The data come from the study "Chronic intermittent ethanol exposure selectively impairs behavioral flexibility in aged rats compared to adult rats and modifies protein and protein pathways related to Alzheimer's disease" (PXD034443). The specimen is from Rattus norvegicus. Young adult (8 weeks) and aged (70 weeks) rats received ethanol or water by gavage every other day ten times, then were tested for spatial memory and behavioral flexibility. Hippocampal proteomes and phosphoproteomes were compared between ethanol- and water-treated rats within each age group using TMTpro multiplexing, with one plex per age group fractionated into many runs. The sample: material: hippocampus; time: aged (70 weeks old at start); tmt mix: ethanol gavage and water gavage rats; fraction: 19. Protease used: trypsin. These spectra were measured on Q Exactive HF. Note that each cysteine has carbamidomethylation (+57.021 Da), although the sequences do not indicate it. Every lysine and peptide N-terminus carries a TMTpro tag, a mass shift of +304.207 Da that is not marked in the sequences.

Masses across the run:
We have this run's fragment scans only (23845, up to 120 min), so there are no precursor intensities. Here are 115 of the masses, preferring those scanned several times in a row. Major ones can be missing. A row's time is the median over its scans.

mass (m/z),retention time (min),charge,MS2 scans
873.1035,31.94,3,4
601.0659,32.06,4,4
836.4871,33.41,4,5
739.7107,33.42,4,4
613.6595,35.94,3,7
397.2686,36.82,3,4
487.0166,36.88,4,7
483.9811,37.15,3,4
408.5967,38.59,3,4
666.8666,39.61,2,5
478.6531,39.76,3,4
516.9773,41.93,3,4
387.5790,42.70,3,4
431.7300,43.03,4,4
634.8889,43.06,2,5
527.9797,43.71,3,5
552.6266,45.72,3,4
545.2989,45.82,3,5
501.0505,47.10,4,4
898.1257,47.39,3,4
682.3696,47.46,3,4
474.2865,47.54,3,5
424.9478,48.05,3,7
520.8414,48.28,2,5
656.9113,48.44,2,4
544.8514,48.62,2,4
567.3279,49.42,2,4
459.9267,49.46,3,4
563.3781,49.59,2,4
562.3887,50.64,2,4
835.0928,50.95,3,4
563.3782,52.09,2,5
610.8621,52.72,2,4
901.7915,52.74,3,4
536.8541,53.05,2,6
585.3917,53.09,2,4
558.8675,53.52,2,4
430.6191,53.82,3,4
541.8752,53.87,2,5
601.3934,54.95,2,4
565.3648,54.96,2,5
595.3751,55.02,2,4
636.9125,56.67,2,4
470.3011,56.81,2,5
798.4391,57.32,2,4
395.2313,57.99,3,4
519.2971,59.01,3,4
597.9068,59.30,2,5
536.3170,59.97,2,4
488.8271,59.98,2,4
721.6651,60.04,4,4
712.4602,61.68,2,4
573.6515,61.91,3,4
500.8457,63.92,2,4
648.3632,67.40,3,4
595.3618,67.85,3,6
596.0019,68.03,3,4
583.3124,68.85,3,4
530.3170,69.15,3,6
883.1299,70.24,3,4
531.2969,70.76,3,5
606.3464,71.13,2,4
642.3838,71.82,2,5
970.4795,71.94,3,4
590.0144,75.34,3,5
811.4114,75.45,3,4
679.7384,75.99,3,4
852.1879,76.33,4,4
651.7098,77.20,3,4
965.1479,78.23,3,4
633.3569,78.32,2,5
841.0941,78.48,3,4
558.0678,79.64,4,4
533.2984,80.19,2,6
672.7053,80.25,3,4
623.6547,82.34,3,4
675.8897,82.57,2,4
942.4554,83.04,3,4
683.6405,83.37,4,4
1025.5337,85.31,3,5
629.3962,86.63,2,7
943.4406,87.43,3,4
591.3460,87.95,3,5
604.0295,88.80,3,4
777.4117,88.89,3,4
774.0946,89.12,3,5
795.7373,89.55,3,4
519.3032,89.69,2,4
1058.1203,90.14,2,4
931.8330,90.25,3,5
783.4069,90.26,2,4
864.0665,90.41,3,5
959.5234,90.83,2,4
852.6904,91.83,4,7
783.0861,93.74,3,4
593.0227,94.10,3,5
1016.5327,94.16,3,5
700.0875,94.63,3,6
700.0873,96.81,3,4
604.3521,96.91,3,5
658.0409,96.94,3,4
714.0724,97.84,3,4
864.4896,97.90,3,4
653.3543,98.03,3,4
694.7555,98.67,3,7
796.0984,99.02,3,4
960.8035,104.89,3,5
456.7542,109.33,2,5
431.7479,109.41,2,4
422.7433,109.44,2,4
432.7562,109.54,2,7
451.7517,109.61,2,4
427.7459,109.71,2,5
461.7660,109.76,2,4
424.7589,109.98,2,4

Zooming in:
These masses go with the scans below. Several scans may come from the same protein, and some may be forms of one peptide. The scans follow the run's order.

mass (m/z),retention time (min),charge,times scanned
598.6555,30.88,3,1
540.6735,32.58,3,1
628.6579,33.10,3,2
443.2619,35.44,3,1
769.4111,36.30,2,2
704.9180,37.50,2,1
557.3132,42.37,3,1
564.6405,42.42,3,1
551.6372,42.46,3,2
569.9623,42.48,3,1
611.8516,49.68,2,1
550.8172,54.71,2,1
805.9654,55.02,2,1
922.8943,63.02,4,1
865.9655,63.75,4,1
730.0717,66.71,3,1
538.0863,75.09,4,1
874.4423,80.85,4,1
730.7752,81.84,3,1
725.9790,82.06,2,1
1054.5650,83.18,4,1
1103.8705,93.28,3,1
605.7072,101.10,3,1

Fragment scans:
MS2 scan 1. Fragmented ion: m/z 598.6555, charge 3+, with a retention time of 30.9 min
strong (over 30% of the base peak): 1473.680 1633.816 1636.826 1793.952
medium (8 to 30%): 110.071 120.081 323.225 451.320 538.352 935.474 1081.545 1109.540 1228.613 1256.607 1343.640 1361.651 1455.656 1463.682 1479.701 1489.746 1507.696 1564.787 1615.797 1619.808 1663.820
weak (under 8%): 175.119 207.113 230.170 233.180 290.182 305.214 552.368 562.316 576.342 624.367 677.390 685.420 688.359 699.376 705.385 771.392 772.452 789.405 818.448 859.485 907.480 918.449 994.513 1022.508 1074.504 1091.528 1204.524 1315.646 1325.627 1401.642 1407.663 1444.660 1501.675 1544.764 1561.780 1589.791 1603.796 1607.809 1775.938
Suggested sequence: RDETESSFSK - 0.99
Protein: Pleckstrin homology and RhoGEF domain containing G1 (Plekhg1, A0ABK0LJM1)
Ion assignments: 451.320: y1, 538.352: y2, 685.420: y3, 772.452: y4, 859.485: y5, 576.342: b2, 705.385: b3, 935.474: b5, 1022.508: b6, 1109.540: b7, 1256.607: b8, 1343.640: b9, 688.359: b3-NH3, 789.405: b4-NH3, 918.449: b5-NH3, 1091.528: b7-H2O, 1325.627: b9-H2O, 677.390: a3, 907.480: a5, 994.513: a6, 1081.545: a7, 1228.613: a8, 1315.646: a9, 1793.952: parent, 120.081: F immonium, 305.214: intact tag

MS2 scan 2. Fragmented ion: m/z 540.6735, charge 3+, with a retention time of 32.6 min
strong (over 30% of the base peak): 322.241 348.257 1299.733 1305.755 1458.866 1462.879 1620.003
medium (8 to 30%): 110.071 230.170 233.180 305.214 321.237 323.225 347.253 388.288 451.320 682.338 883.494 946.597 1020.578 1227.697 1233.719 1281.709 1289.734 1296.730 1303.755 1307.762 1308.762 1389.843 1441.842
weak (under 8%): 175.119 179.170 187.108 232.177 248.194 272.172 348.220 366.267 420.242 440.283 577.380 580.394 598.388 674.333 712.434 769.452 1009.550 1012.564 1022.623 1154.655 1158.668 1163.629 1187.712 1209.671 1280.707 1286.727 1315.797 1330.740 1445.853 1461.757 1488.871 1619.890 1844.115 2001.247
Suggested sequence: KNGGGFK - 0.90
Protein: Phosphatidylinositol-3,4,5-trisphosphate-dependent Rac exchange factor 2 (Prex2, A0ABK0L6V7)
Ion assignments: 451.320: y1, 598.388: y2, 712.434: y4, 769.452: y5, 883.494: y6, 1022.623: b5, 1620.003: parent, 305.214: intact tag

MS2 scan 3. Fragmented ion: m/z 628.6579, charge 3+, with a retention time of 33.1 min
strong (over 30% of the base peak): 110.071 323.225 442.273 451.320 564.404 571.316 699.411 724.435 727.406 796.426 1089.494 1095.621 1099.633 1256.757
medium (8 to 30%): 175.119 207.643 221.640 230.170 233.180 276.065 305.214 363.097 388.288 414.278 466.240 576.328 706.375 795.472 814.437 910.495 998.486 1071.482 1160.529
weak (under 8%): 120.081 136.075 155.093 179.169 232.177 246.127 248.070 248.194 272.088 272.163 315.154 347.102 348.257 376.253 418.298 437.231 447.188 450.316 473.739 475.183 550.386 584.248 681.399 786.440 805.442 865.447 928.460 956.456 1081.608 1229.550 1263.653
Suggested sequence: HEGVSCDACLK - 0.99
Protein: E3 ubiquitin-protein ligase KCMF1 (Kcmf1, A0A8I5ZJH0)
Ion assignments: 451.320: y1, 564.404: y2, 724.435: y3, 795.472: y4, 910.495: y5, 442.273: b1, 221.640: b1++, 571.316: b2, 727.406: b4, 814.437: b5, 1089.494: b7, 1160.529: b8, 796.426: b5-H2O, 956.456: b6-H2O, 1071.482: b7-H2O, 414.278: a1, 699.411: a4, 786.440: a5, 248.070: int. SC, 276.065: int. CD, 347.102: int. CDA, 363.097: int. SCD, 110.071: H immonium, 305.214: intact tag

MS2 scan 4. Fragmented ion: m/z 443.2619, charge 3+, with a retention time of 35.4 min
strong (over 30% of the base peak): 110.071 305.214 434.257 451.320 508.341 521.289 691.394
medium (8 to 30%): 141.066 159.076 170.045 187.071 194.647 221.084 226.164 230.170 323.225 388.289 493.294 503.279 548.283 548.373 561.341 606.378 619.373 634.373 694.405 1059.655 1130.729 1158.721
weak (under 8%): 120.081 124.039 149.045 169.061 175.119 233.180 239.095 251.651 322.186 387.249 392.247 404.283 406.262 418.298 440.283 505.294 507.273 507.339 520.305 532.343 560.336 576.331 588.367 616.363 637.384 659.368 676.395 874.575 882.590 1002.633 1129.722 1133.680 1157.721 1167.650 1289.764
Suggested sequence: ESIGEGK - 0.99
Protein: Myelin-oligodendrocyte glycoprotein (Mog, Q63345)
Ion assignments: 451.320: y1, 226.164: y1++, 508.341: y2, 637.384: y3, 694.405: y4, 434.257: b1, 521.289: b2, 634.373: b3, 691.394: b4, 619.373: y3-H2O, 676.395: y4-H2O, 503.279: b2-H2O, 616.363: b3-H2O, 406.262: a1, 493.294: a2, 606.378: a3, 159.076: int. GE-CO, 169.061: int. GE-H2O, 187.071: int. GE, 305.214: intact tag

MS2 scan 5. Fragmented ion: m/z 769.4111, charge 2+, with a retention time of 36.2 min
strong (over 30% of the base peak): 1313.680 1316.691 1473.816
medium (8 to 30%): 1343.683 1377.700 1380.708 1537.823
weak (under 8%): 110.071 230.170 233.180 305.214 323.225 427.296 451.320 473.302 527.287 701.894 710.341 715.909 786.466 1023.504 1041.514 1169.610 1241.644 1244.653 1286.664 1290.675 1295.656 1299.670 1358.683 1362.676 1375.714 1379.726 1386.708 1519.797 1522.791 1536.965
Suggested sequence: GM[Oxidation]NEALEK with a sodium ion in place of a proton (+21.982 Da) (unlocalised) - 0.25
Protein: Neurofilament light polypeptide (Nefl, P19527), if the peptide is right
Ion assignments: 451.320: y1, 786.466: y4, 1023.504: b7-CH4SO, 1537.823: parent, 305.214: intact tag

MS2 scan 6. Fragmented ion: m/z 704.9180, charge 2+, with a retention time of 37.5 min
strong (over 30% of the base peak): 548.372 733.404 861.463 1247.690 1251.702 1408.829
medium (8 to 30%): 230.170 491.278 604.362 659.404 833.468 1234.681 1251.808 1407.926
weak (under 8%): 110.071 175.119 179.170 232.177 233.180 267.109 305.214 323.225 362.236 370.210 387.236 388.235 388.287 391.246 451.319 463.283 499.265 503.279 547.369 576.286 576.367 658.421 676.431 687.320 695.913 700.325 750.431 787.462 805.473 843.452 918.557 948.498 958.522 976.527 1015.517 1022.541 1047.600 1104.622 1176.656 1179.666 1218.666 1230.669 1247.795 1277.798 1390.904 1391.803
Suggested sequence: GELEQPK - 0.99
Protein: Vacuolar protein sorting-associated protein 53 homolog (Vps53, A6HGU5)
Ion assignments: 451.319: y1, 548.372: y2, 676.431: y3, 805.473: y4, 918.557: y5, 1047.600: y6, 362.236: b1, 491.278: b2, 604.362: b3, 733.404: b4, 861.463: b5, 958.522: b6, 658.421: y3-H2O, 659.404: y3-NH3, 787.462: y4-H2O, 843.452: b5-H2O, 463.283: a2, 576.367: a3, 833.468: a5, 695.913: parent-H2O++, 1408.829: parent, 305.214: intact tag

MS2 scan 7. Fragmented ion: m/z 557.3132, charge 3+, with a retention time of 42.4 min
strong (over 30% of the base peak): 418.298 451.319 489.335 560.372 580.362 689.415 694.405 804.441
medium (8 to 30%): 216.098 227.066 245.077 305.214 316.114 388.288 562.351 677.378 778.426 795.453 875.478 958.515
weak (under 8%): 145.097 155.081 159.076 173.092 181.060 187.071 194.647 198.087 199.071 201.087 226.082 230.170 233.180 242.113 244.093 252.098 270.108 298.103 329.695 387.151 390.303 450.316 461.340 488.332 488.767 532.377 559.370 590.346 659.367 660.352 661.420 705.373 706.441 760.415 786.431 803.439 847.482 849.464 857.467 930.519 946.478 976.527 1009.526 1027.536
Suggested sequence: LAAEDATNEK - 0.99
Protein: Neurofilament light polypeptide (Nefl, P19527)
Ion assignments: 451.319: y1, 580.362: y2, 694.405: y3, 795.453: y4, 418.298: b1, 489.335: b2, 560.372: b3, 689.415: b4, 804.441: b5, 875.478: b6, 976.527: b7, 562.351: y2-H2O, 677.378: y3-NH3, 778.426: y4-NH3, 849.464: y5-NH3, 786.431: b5-H2O, 857.467: b6-H2O, 958.515: b7-H2O, 390.303: a1, 461.340: a2, 532.377: a3, 661.420: a4, 847.482: a6, 145.097: int. AT-CO, 155.081: int. AT-H2O, 159.076: int. DA-CO, 173.092: int. AT, 187.071: int. DA, 198.087: int. TN-H2O, 201.087: int. AE, 216.098: int. TN, 226.082: int. NE-H2O, 227.066: int. ED-H2O, 244.093: int. NE, 245.077: int. ED, 298.103: int. AED-H2O, 316.114: int. AED, 387.151: int. AAED, 305.214: intact tag

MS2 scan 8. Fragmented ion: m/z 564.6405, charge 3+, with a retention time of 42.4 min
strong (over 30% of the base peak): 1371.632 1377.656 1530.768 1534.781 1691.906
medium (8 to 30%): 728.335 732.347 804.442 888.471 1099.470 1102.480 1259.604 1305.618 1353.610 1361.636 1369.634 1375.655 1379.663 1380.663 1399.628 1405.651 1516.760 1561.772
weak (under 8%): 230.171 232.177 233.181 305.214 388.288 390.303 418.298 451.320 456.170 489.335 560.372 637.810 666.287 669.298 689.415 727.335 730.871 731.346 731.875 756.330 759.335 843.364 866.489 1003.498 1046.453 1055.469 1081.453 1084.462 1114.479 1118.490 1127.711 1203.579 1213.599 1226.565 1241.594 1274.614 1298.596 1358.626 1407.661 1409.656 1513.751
Suggested sequence: LAAEDATNEK and a sodium ion in place of a proton (+21.982 Da), position not fixed by the fragments - 0.40
Protein: Neurofilament light polypeptide (Nefl, P19527), if the peptide is right
Ion assignments: 451.320: y1, 888.471: y5, 1003.498: y6, 1203.579: y8, 1274.614: y9, 637.810: y9++, 418.298: b1, 489.335: b2, 560.372: b3, 689.415: b4, 804.442: b5, 1241.594: b9, 390.303: a1, 1213.599: a9, 1691.906: parent, 305.214: intact tag

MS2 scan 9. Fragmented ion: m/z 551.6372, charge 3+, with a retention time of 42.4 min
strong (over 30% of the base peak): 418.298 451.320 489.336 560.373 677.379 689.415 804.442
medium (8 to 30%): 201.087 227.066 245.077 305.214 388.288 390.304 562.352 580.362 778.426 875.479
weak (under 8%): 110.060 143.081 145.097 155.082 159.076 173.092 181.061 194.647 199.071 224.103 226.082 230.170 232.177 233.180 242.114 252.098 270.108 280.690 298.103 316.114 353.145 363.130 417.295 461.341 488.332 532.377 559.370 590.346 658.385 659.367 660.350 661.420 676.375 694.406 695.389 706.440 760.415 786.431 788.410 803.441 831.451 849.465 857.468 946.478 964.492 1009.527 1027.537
Against scan 7, this peptide measures about 17.03 Da lighter. The peaks in common include that scan's b1, b2, b3, b4, b5, b6, y1 and y2. Shifted by that mass: that scan's y3 to 677.379, y4 to 778.426.
Suggested sequence: LAAEDATN[Ammonia-loss]EK - 0.75
Protein: Neurofilament light polypeptide (Nefl, P19527), if the peptide is right
Ion assignments: 451.320: y1, 580.362: y2, 677.379: y3, 778.426: y4, 849.465: y5, 964.492: y6, 418.298: b1, 489.336: b2, 560.373: b3, 689.415: b4, 804.442: b5, 875.479: b6, 562.352: y2-H2O, 659.367: y3-H2O, 660.350: y3-NH3, 760.415: y4-H2O, 831.451: y5-H2O, 946.478: y6-H2O, 786.431: b5-H2O, 857.468: b6-H2O, 390.304: a1, 461.341: a2, 532.377: a3, 661.420: a4, 143.081: int. AA, 145.097: int. AT-CO, 155.082: int. AT-H2O, 173.092: int. AT, 181.061: int. TN[Ammonia-loss]-H2O, 199.071: int. TN[Ammonia-loss], 201.087: int. AE, 227.066: int. N[Ammonia-loss]E, 245.077: int. ED, 252.098: int. ATN[Ammonia-loss]-H2O, 270.108: int. ATN[Ammonia-loss], 298.103: int. AED-H2O, 316.114: int. AED, 305.214: intact tag

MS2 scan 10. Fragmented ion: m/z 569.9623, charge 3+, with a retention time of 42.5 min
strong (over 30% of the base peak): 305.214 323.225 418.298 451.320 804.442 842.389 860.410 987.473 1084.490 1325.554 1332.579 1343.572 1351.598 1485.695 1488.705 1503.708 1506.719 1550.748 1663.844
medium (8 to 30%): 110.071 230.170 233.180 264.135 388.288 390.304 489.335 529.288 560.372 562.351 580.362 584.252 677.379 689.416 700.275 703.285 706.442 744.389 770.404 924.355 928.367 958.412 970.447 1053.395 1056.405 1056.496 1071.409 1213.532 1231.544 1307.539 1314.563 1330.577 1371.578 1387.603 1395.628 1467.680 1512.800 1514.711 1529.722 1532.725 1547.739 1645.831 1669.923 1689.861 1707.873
Suggested sequence: LAAEDATNEK + a calcium ion in place of two protons (+37.947 Da) (site open) - 0.40
Protein: Neurofilament light polypeptide (Nefl, P19527), if the peptide is right
Ion assignments: 451.320: y1, 580.362: y2, 418.298: b1, 489.335: b2, 560.372: b3, 689.416: b4, 842.389: b5, 562.351: y2-H2O, 677.379: y3-NH3, 390.304: a1, 1707.873: parent, 305.214: intact tag

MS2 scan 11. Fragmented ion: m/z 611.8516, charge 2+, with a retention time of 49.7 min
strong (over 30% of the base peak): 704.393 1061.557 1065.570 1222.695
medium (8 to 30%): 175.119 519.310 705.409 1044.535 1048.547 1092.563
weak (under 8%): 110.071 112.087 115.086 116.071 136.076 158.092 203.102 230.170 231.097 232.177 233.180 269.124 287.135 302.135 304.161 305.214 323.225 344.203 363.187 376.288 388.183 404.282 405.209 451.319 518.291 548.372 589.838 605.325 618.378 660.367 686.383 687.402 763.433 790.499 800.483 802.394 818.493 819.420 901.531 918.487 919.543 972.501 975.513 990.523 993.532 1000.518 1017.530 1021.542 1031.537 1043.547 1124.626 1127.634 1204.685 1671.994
Suggested sequence: VDVSLTER - 0.99
Protein: Vacuolar protein sorting-associated protein 53 homolog (Vps53, A6HGU5)
Ion assignments: 175.119: y1, 304.161: y2, 405.209: y3, 518.291: y4, 605.325: y5, 704.393: y6, 819.420: y7, 404.282: b1, 519.310: b2, 618.378: b3, 705.409: b4, 818.493: b5, 919.543: b6, 158.092: y1-NH3, 287.135: y2-NH3, 388.183: y3-NH3, 686.383: y6-H2O, 802.394: y7-NH3, 687.402: b4-H2O, 800.483: b5-H2O, 901.531: b6-H2O, 376.288: a1, 790.499: a5, 1222.695: parent, 302.135: int. DVS, 112.087: R-NH3 immonium, 305.214: intact tag

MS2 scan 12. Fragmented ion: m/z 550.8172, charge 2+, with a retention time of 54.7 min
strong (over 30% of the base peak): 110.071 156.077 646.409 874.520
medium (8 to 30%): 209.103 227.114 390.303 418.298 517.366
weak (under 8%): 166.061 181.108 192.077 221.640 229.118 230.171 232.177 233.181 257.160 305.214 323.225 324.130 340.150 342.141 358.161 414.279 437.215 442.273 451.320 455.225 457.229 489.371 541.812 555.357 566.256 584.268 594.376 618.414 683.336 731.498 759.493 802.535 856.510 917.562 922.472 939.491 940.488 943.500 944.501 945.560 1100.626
Suggested sequence: no reliable match

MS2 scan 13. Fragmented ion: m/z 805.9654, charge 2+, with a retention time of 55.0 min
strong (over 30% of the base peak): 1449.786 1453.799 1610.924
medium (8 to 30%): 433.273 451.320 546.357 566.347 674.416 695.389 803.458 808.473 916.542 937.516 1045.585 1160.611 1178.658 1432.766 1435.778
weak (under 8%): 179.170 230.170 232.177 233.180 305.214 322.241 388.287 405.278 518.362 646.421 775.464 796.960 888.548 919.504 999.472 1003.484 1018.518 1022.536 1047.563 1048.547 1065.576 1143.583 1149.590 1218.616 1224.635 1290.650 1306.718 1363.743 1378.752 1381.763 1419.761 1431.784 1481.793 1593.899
Suggested sequence: QLQELEDK - 0.99
Protein: Neurofilament light polypeptide (Nefl, P19527)
Ion assignments: 451.320: y1, 566.347: y2, 695.389: y3, 808.473: y4, 937.516: y5, 1065.576: y6, 1178.658: y7, 433.273: b1, 546.357: b2, 674.416: b3, 803.458: b4, 916.542: b5, 1045.585: b6, 1160.611: b7, 919.504: y5-H2O, 1047.563: y6-H2O, 1048.547: y6-NH3, 1143.583: b7-NH3, 405.278: a1, 518.362: a2, 646.421: a3, 775.464: a4, 888.548: a5, 796.960: parent-H2O++, 1610.924: parent, 305.214: intact tag

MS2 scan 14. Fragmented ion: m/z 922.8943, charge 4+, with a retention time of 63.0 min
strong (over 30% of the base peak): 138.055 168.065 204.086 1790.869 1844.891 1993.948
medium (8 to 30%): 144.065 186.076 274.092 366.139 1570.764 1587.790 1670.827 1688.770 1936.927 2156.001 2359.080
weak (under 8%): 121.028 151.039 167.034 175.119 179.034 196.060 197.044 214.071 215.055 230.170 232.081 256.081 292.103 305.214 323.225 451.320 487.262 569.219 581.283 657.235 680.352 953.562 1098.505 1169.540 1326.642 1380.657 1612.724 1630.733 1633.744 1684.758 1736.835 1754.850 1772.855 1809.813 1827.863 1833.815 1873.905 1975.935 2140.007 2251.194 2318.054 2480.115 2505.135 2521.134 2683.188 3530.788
Suggested sequence: N[Glycan:HexNAc5Hex4Fuc1NeuAc1]ATGMEVGWYR - 0.90
Protein: Myelin-oligodendrocyte glycoprotein (Mog, Q63345)
Ion assignments: 175.119: y1, 581.283: y4, 680.352: y5, 1098.505: y9, 1169.540: y10, 138.055: HexNAc fragment oxonium, 144.065: HexNAc fragment oxonium, 168.065: HexNAc-2H2O oxonium, 186.076: HexNAc-H2O oxonium, 204.086: HexNAc oxonium, 274.092: NeuAc-H2O oxonium, 292.103: NeuAc oxonium, 366.139: HexHexNAc oxonium, 657.235: HexHexNAcNeuAc oxonium, 1587.790: Y0, 1790.869: Y1, 1936.927: Y1+Fuc, 1993.948: Y2, 2140.007: Y2+Fuc, 2156.001: Y3, 2318.054: Y4, 2480.115: Y5, 305.214: intact tag

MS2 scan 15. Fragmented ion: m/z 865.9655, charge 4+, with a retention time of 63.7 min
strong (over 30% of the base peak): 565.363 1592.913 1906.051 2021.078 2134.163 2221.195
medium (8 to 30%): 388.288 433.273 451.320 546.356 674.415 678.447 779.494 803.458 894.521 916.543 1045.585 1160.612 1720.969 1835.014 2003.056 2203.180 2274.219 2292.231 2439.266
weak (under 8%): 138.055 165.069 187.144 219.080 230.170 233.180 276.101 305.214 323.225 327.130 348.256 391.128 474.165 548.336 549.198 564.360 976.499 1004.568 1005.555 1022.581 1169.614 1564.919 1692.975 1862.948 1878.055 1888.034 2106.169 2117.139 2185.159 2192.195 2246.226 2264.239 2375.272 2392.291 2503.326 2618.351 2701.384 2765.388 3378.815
Compared with scan 13, the neutral mass is about 1849.92 Da heavier. Recurring here: scan 13's b1, b2, b3, b4, b5, b6, b7 and y1.
Suggested sequence: QLQELEDKQNADISAM[Oxidation]QDTINK - 0.99
Protein: Neurofilament light polypeptide (Nefl, P19527)
Ion assignments: 451.320: y1, 565.363: y2, 678.447: y3, 779.494: y4, 894.521: y5, 1022.581: y6, 1169.614: y7, 433.273: b1, 546.356: b2, 674.415: b3, 803.458: b4, 916.543: b5, 1045.585: b6, 1160.612: b7, 1592.913: b8, 1720.969: b9, 1835.014: b10, 1906.051: b11, 2021.078: b12, 2134.163: b13, 2221.195: b14, 2292.231: b15, 2439.266: b16, 548.336: y2-NH3, 1004.568: y6-H2O, 1005.555: y6-NH3, 1888.034: b11-H2O, 2003.056: b12-H2O, 2117.139: b13-NH3, 2203.180: b14-H2O, 2274.219: b15-H2O, 2375.272: b16-CH4SO, 2503.326: b17-CH4SO, 2618.351: b18-CH4SO, 2765.388: b19-H2O, 1564.919: a8, 1692.975: a9, 1878.055: a11, 2106.169: a13, 2264.239: a15, 219.080: int. AM[Oxidation], 276.101: int. M[Oxidation]Q, 391.128: int. M[Oxidation]QD, 305.214: intact tag

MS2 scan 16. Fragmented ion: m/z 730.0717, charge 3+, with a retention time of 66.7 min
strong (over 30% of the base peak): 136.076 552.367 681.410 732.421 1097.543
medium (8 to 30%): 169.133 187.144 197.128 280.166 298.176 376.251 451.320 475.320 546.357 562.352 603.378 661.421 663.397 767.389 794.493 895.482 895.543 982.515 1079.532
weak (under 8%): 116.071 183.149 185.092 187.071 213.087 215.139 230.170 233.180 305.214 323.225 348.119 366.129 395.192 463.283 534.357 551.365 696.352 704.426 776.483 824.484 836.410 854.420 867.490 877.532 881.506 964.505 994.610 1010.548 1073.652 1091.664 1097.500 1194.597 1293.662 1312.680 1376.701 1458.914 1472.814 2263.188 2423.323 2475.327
Suggested sequence: AVAGEYSDPVTLETK - 0.99
Protein: Fibronectin type III and SPRY domain containing 1-like (Fsd1l, A0A0G2JZ60)
Ion assignments: 451.320: y1, 552.367: y2, 681.410: y3, 794.493: y4, 895.543: y5, 994.610: y6, 1091.664: y7, 376.251: b1, 475.320: b2, 546.357: b3, 603.378: b4, 732.421: b5, 895.482: b6, 982.515: b7, 1097.543: b8, 1194.597: b9, 1293.662: b10, 534.357: y2-H2O, 663.397: y3-H2O, 776.483: y4-H2O, 877.532: y5-H2O, 1073.652: y7-H2O, 964.505: b7-H2O, 1079.532: b8-H2O, 1376.701: b11-H2O, 704.426: a5, 867.490: a6, 169.133: int. PV-CO, 185.092: int. DP-CO, 187.071: int. GE, 187.144: int. TL-CO, 197.128: int. PV, 213.087: int. DP, 215.139: int. TL, 280.166: int. PVT-H2O, 298.176: int. PVT, 348.119: int. YSD-H2O, 366.129: int. YSD, 136.076: Y immonium, 305.214: intact tag

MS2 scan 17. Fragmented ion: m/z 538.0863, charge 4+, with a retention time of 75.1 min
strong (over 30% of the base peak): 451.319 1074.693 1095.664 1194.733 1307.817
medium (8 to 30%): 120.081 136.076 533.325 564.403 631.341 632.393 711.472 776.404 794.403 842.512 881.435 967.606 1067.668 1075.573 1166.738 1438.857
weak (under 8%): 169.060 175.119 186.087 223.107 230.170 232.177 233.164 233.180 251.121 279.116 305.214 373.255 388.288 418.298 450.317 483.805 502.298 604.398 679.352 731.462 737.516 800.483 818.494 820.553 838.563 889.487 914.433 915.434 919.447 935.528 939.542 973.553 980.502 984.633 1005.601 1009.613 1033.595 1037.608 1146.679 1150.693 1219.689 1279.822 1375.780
Suggested sequence: KTEQVIMFLK - 0.99
Protein: Protein phosphatase 6, regulatory subunit 2 (Ppp6r2, A0A0G2JV49)
Ion assignments: 451.319: y1, 564.403: y2, 711.472: y3, 842.512: y4, 737.516: b1, 838.563: b2, 967.606: b3, 1095.664: b4, 1194.733: b5, 1307.817: b6, 1438.857: b7, 820.553: b2-H2O, 1067.668: a4, 1166.738: a5, 1279.822: a6, 251.121: int. MF-CO, 279.116: int. MF, 120.081: F immonium, 305.214: intact tag

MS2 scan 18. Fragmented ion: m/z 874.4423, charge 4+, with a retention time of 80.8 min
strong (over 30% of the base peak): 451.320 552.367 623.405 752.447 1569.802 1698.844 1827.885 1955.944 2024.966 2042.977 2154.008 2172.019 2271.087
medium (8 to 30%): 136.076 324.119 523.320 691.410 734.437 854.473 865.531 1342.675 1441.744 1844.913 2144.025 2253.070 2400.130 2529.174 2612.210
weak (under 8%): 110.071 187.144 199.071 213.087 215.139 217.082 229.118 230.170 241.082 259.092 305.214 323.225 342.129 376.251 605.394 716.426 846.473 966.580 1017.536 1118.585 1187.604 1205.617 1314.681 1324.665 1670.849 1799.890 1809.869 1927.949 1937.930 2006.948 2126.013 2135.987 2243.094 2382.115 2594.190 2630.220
Suggested sequence: AFPAYYTSHVQEEQSEVEETIEATK - 0.99
Protein: Neurofilament light polypeptide (Nefl, P19527)
Ion assignments: 451.320: y1, 552.367: y2, 623.405: y3, 752.447: y4, 865.531: y5, 966.580: y6, 376.251: b1, 523.320: b2, 691.410: b4, 854.473: b5, 1017.536: b6, 1118.585: b7, 1205.617: b8, 1342.675: b9, 1441.744: b10, 1569.802: b11, 1698.844: b12, 1827.885: b13, 1955.944: b14, 2042.977: b15, 2172.019: b16, 2271.087: b17, 2400.130: b18, 2529.174: b19, 2630.220: b20, 605.394: y3-H2O, 734.437: y4-H2O, 1187.604: b8-H2O, 1324.665: b9-H2O, 1809.869: b13-H2O, 1937.930: b14-H2O, 2024.966: b15-H2O, 2154.008: b16-H2O, 2253.070: b17-H2O, 2382.115: b18-H2O, 2612.210: b20-H2O, 1314.681: a9, 1670.849: a12, 1799.890: a13, 1927.949: a14, 2144.025: a16, 2243.094: a17, 187.144: int. TI-CO, 199.071: int. SE-H2O, 215.139: int. TI, 217.082: int. SE, 229.118: int. EV, 241.082: int. EE-H2O, 259.092: int. EE, 110.071: H immonium, 136.076: Y immonium, 305.214: intact tag

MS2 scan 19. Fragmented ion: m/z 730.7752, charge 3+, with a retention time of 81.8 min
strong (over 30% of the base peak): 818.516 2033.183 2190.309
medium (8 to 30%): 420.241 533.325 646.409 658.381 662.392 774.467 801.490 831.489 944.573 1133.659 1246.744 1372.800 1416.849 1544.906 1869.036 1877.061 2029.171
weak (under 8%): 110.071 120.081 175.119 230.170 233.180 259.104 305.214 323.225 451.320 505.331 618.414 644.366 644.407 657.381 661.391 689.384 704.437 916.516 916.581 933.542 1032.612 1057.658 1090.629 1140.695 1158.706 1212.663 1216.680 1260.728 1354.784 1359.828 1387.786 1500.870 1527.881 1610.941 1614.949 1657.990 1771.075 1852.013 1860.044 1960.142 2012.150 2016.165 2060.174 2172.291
Suggested sequence: DLIQGLLTVDPNKR - 0.99
Protein: Ribosomal protein S6 kinase (Rps6ka5, A0A8I6A7D1)
Ion assignments: 175.119: y1, 818.516: y4, 933.542: y5, 1032.612: y6, 1133.659: y7, 1246.744: y8, 1359.828: y9, 1416.849: y10, 1544.906: y11, 1657.990: y12, 1771.075: y13, 420.241: b1, 533.325: b2, 646.409: b3, 774.467: b4, 831.489: b5, 944.573: b6, 1057.658: b7, 1158.706: b8, 1372.800: b10, 704.437: y3-NH3, 801.490: y4-NH3, 916.516: y5-NH3, 1527.881: y11-NH3, 1140.695: b8-H2O, 1354.784: b10-H2O, 505.331: a2, 618.414: a3, 916.581: a6, 2190.309: parent, 644.407: int. PNK, 305.214: intact tag

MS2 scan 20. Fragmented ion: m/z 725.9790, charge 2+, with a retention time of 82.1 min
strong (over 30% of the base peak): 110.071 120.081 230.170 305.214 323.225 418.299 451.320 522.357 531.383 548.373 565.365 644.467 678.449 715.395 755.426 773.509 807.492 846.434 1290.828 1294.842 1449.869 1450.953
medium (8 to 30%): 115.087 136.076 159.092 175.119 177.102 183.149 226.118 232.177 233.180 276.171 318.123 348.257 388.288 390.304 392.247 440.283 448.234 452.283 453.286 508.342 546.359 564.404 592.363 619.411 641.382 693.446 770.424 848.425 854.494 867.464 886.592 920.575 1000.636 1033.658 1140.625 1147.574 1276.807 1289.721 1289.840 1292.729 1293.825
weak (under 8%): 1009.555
Suggested sequence: LLLELNK - 0.65 or LLLEINK - 0.35
I/L variants: identical fragment masses.
Protein: Phosphatidylinositol-3,4,5-trisphosphate-dependent Rac exchange factor 2 (Prex2, A0ABK0L6V7)
Ion assignments (best match): 451.320: y1, 565.365: y2, 678.449: y3, 807.492: y4, 920.575: y5, 1033.658: y6, 418.299: b1, 531.383: b2, 644.467: b3, 773.509: b4, 886.592: b5, 1000.636: b6, 390.304: a1, 1450.953: parent, 305.214: intact tag
Probably co-isolated: ISSYVQTGISTWPK/3 at m/z 725.75, with 548.373: y2, 592.363: b3, 755.426: b4, 854.494: b5, 1140.625: b8

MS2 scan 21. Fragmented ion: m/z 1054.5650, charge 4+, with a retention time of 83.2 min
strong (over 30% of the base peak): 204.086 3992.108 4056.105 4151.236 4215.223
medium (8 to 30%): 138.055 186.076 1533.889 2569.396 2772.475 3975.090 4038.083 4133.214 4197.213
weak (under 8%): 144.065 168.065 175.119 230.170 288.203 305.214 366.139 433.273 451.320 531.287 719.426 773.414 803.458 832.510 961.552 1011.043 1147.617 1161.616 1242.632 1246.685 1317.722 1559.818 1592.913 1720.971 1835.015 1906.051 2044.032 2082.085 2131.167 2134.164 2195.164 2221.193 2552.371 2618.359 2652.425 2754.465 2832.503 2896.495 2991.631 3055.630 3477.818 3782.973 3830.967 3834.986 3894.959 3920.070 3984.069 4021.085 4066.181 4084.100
Compared with scan 15, this peptide measures about 754.40 Da heavier. Recurring here: scan 15's b1, b4, b8, b9, b10, b11, b13 and b14. Moved by the same mass: scan 15's y4 to 1533.889 (y10 here).
Suggested sequence: QLQELEDKQNADISAM[Oxidation]QDTINKLENELR - 0.90
Protein: Neurofilament light polypeptide (Nefl, P19527)
Ion assignments: 175.119: y1, 288.203: y2, 531.287: y4, 773.414: y6, 1533.889: y10, 2082.085: y15, 2195.164: y16, 3055.630: y21, 3782.973: y27, 433.273: b1, 803.458: b4, 1592.913: b8, 1720.971: b9, 1835.015: b10, 1906.051: b11, 1011.043: b12++, 2134.164: b13, 2221.193: b14, 2896.495: b20, 2131.167: y16-CH4SO, 2991.631: y21-CH4SO, 3477.818: y25-CH4SO, 2618.359: b18-CH4SO, 2832.503: b20-CH4SO, 4215.223: parent, 305.214: intact tag

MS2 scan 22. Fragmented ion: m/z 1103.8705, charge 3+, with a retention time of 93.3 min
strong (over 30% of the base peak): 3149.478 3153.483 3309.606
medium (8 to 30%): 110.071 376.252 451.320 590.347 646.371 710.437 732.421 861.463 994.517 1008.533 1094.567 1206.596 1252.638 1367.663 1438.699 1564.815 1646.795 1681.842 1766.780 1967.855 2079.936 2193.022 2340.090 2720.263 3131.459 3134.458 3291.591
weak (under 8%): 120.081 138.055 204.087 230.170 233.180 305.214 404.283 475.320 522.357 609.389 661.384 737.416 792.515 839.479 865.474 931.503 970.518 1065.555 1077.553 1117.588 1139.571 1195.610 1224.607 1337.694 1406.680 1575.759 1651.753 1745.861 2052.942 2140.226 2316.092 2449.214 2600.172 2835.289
Suggested sequence: EVSSNEGRALAEEW[Oxidation]GCPFMETSAK - 0.25 or EVSSNEGRALAEEWGCP[Oxidation]FMETSAK - 0.10
The site of the modification is ambiguous.
Protein: a variant or close relative of Ras-related protein Rap-2b (Rap2b, P61227), if the peptide is right
Ion assignments (best match): 451.320: y1, 522.357: y2, 609.389: y3, 710.437: y4, 839.479: y5, 970.518: y6, 1117.588: y7, 2193.022: b17, 2340.090: b18, 2600.172: b20, 3309.606: parent, 120.081: F immonium, 305.214: intact tag

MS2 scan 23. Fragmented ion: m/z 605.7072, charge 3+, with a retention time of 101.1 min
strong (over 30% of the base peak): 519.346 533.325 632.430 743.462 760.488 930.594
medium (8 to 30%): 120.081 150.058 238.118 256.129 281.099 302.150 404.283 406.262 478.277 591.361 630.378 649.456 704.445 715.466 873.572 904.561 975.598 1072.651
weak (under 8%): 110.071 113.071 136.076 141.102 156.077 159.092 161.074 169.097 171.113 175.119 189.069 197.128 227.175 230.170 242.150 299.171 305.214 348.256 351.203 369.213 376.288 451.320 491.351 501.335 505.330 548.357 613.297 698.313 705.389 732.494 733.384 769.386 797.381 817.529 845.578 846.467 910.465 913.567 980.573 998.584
Suggested sequence: VEPLPASIILFVGR - 0.99
Protein: Sodium-dependent lysophosphatidylcholine symporter 1 (Mfsd2a, F7F9H0)
Ion assignments: 175.119: y1, 478.277: y4, 591.361: y5, 704.445: y6, 817.529: y7, 904.561: y8, 975.598: y9, 1072.651: y10, 404.283: b1, 533.325: b2, 630.378: b3, 743.462: b4, 998.584: b7, 980.573: b7-H2O, 376.288: a1, 505.330: a2, 715.466: a4, 238.118: int. PAS-H2O, 256.129: int. PAS, 369.213: int. LPAS, 120.081: F immonium, 305.214: intact tag

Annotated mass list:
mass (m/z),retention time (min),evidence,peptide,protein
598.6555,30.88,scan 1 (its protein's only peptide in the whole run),RDETESSFSK,Plekhg1 (rests on one peptide)
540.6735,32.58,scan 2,KNGGGFK,Prex2
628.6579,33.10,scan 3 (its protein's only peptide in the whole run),HEGVSCDACLK,Kcmf1 (rests on one peptide)
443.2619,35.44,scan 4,ESIGEGK,Mog
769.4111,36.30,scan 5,GM[Oxidation]NEALEK with a sodium ion in place of a proton (+21.982 Da); the site is not settled (only a guess),"Nefl, if the peptide is right"
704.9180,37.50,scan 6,GELEQPK,Vps53
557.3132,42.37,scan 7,LAAEDATNEK,Nefl
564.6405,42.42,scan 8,"LAAEDATNEK, carrying a sodium ion in place of a proton (+21.982 Da) at an undetermined site (only a guess)","Nefl, if the peptide is right"
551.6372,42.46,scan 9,LAAEDATN[Ammonia-loss]EK (uncertain),"Nefl, if the peptide is right"
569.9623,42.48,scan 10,LAAEDATNEK with a calcium ion in place of two protons (+37.947 Da) (unlocalised) (only a guess),"Nefl, if the peptide is right"
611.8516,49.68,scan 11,VDVSLTER,Vps53
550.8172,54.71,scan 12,unknown,-
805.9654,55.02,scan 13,QLQELEDK,Nefl
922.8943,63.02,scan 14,N[Glycan:HexNAc5Hex4Fuc1NeuAc1]ATGMEVGWYR,Mog
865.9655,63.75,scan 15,QLQELEDKQNADISAM[Oxidation]QDTINK,Nefl
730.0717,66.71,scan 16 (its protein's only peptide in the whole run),AVAGEYSDPVTLETK,Fsd1l (rests on one peptide)
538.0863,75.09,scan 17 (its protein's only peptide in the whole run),KTEQVIMFLK,Ppp6r2 (rests on one peptide)
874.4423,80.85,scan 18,AFPAYYTSHVQEEQSEVEETIEATK,Nefl
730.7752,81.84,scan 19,DLIQGLLTVDPNKR,Rps6ka5
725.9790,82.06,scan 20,LLLELNK (I or L uncertain),Prex2
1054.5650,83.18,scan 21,QLQELEDKQNADISAM[Oxidation]QDTINKLENELR,Nefl
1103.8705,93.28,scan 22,EVSSNEGRALAEEW[Oxidation]GCPFMETSAK (only a guess),"a variant or close relative of Rap2b, if the peptide is right"
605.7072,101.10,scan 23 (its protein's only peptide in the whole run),VEPLPASIILFVGR,Mfsd2a (rests on one peptide)

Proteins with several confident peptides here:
- Scans 2 and 20: 2 peptides of Phosphatidylinositol-3,4,5-trisphosphate-dependent Rac exchange factor 2 (Prex2, A0ABK0L6V7). These scans cover residues 124-130 and 1388-1394 of its 1598 residues.
- Scans 4 and 14: 2 peptides of Myelin-oligodendrocyte glycoprotein (Mog, Q63345). These scans cover residues 58-68 and 101-107 of its 245 residues.
- Scans 6 and 11: 2 peptides of Vacuolar protein sorting-associated protein 53 homolog (Vps53, A6HGU5). These scans cover residues 402-408 and 577-584 of its 832 residues.
- Scans 7, 13, 15, 18 and 21: 5 peptides of Neurofilament light polypeptide (Nefl, P19527). These scans cover residues 148-157, 333-360 and 439-463 of its 542 residues. Scans 5, 8, 9 and 10 may belong here too.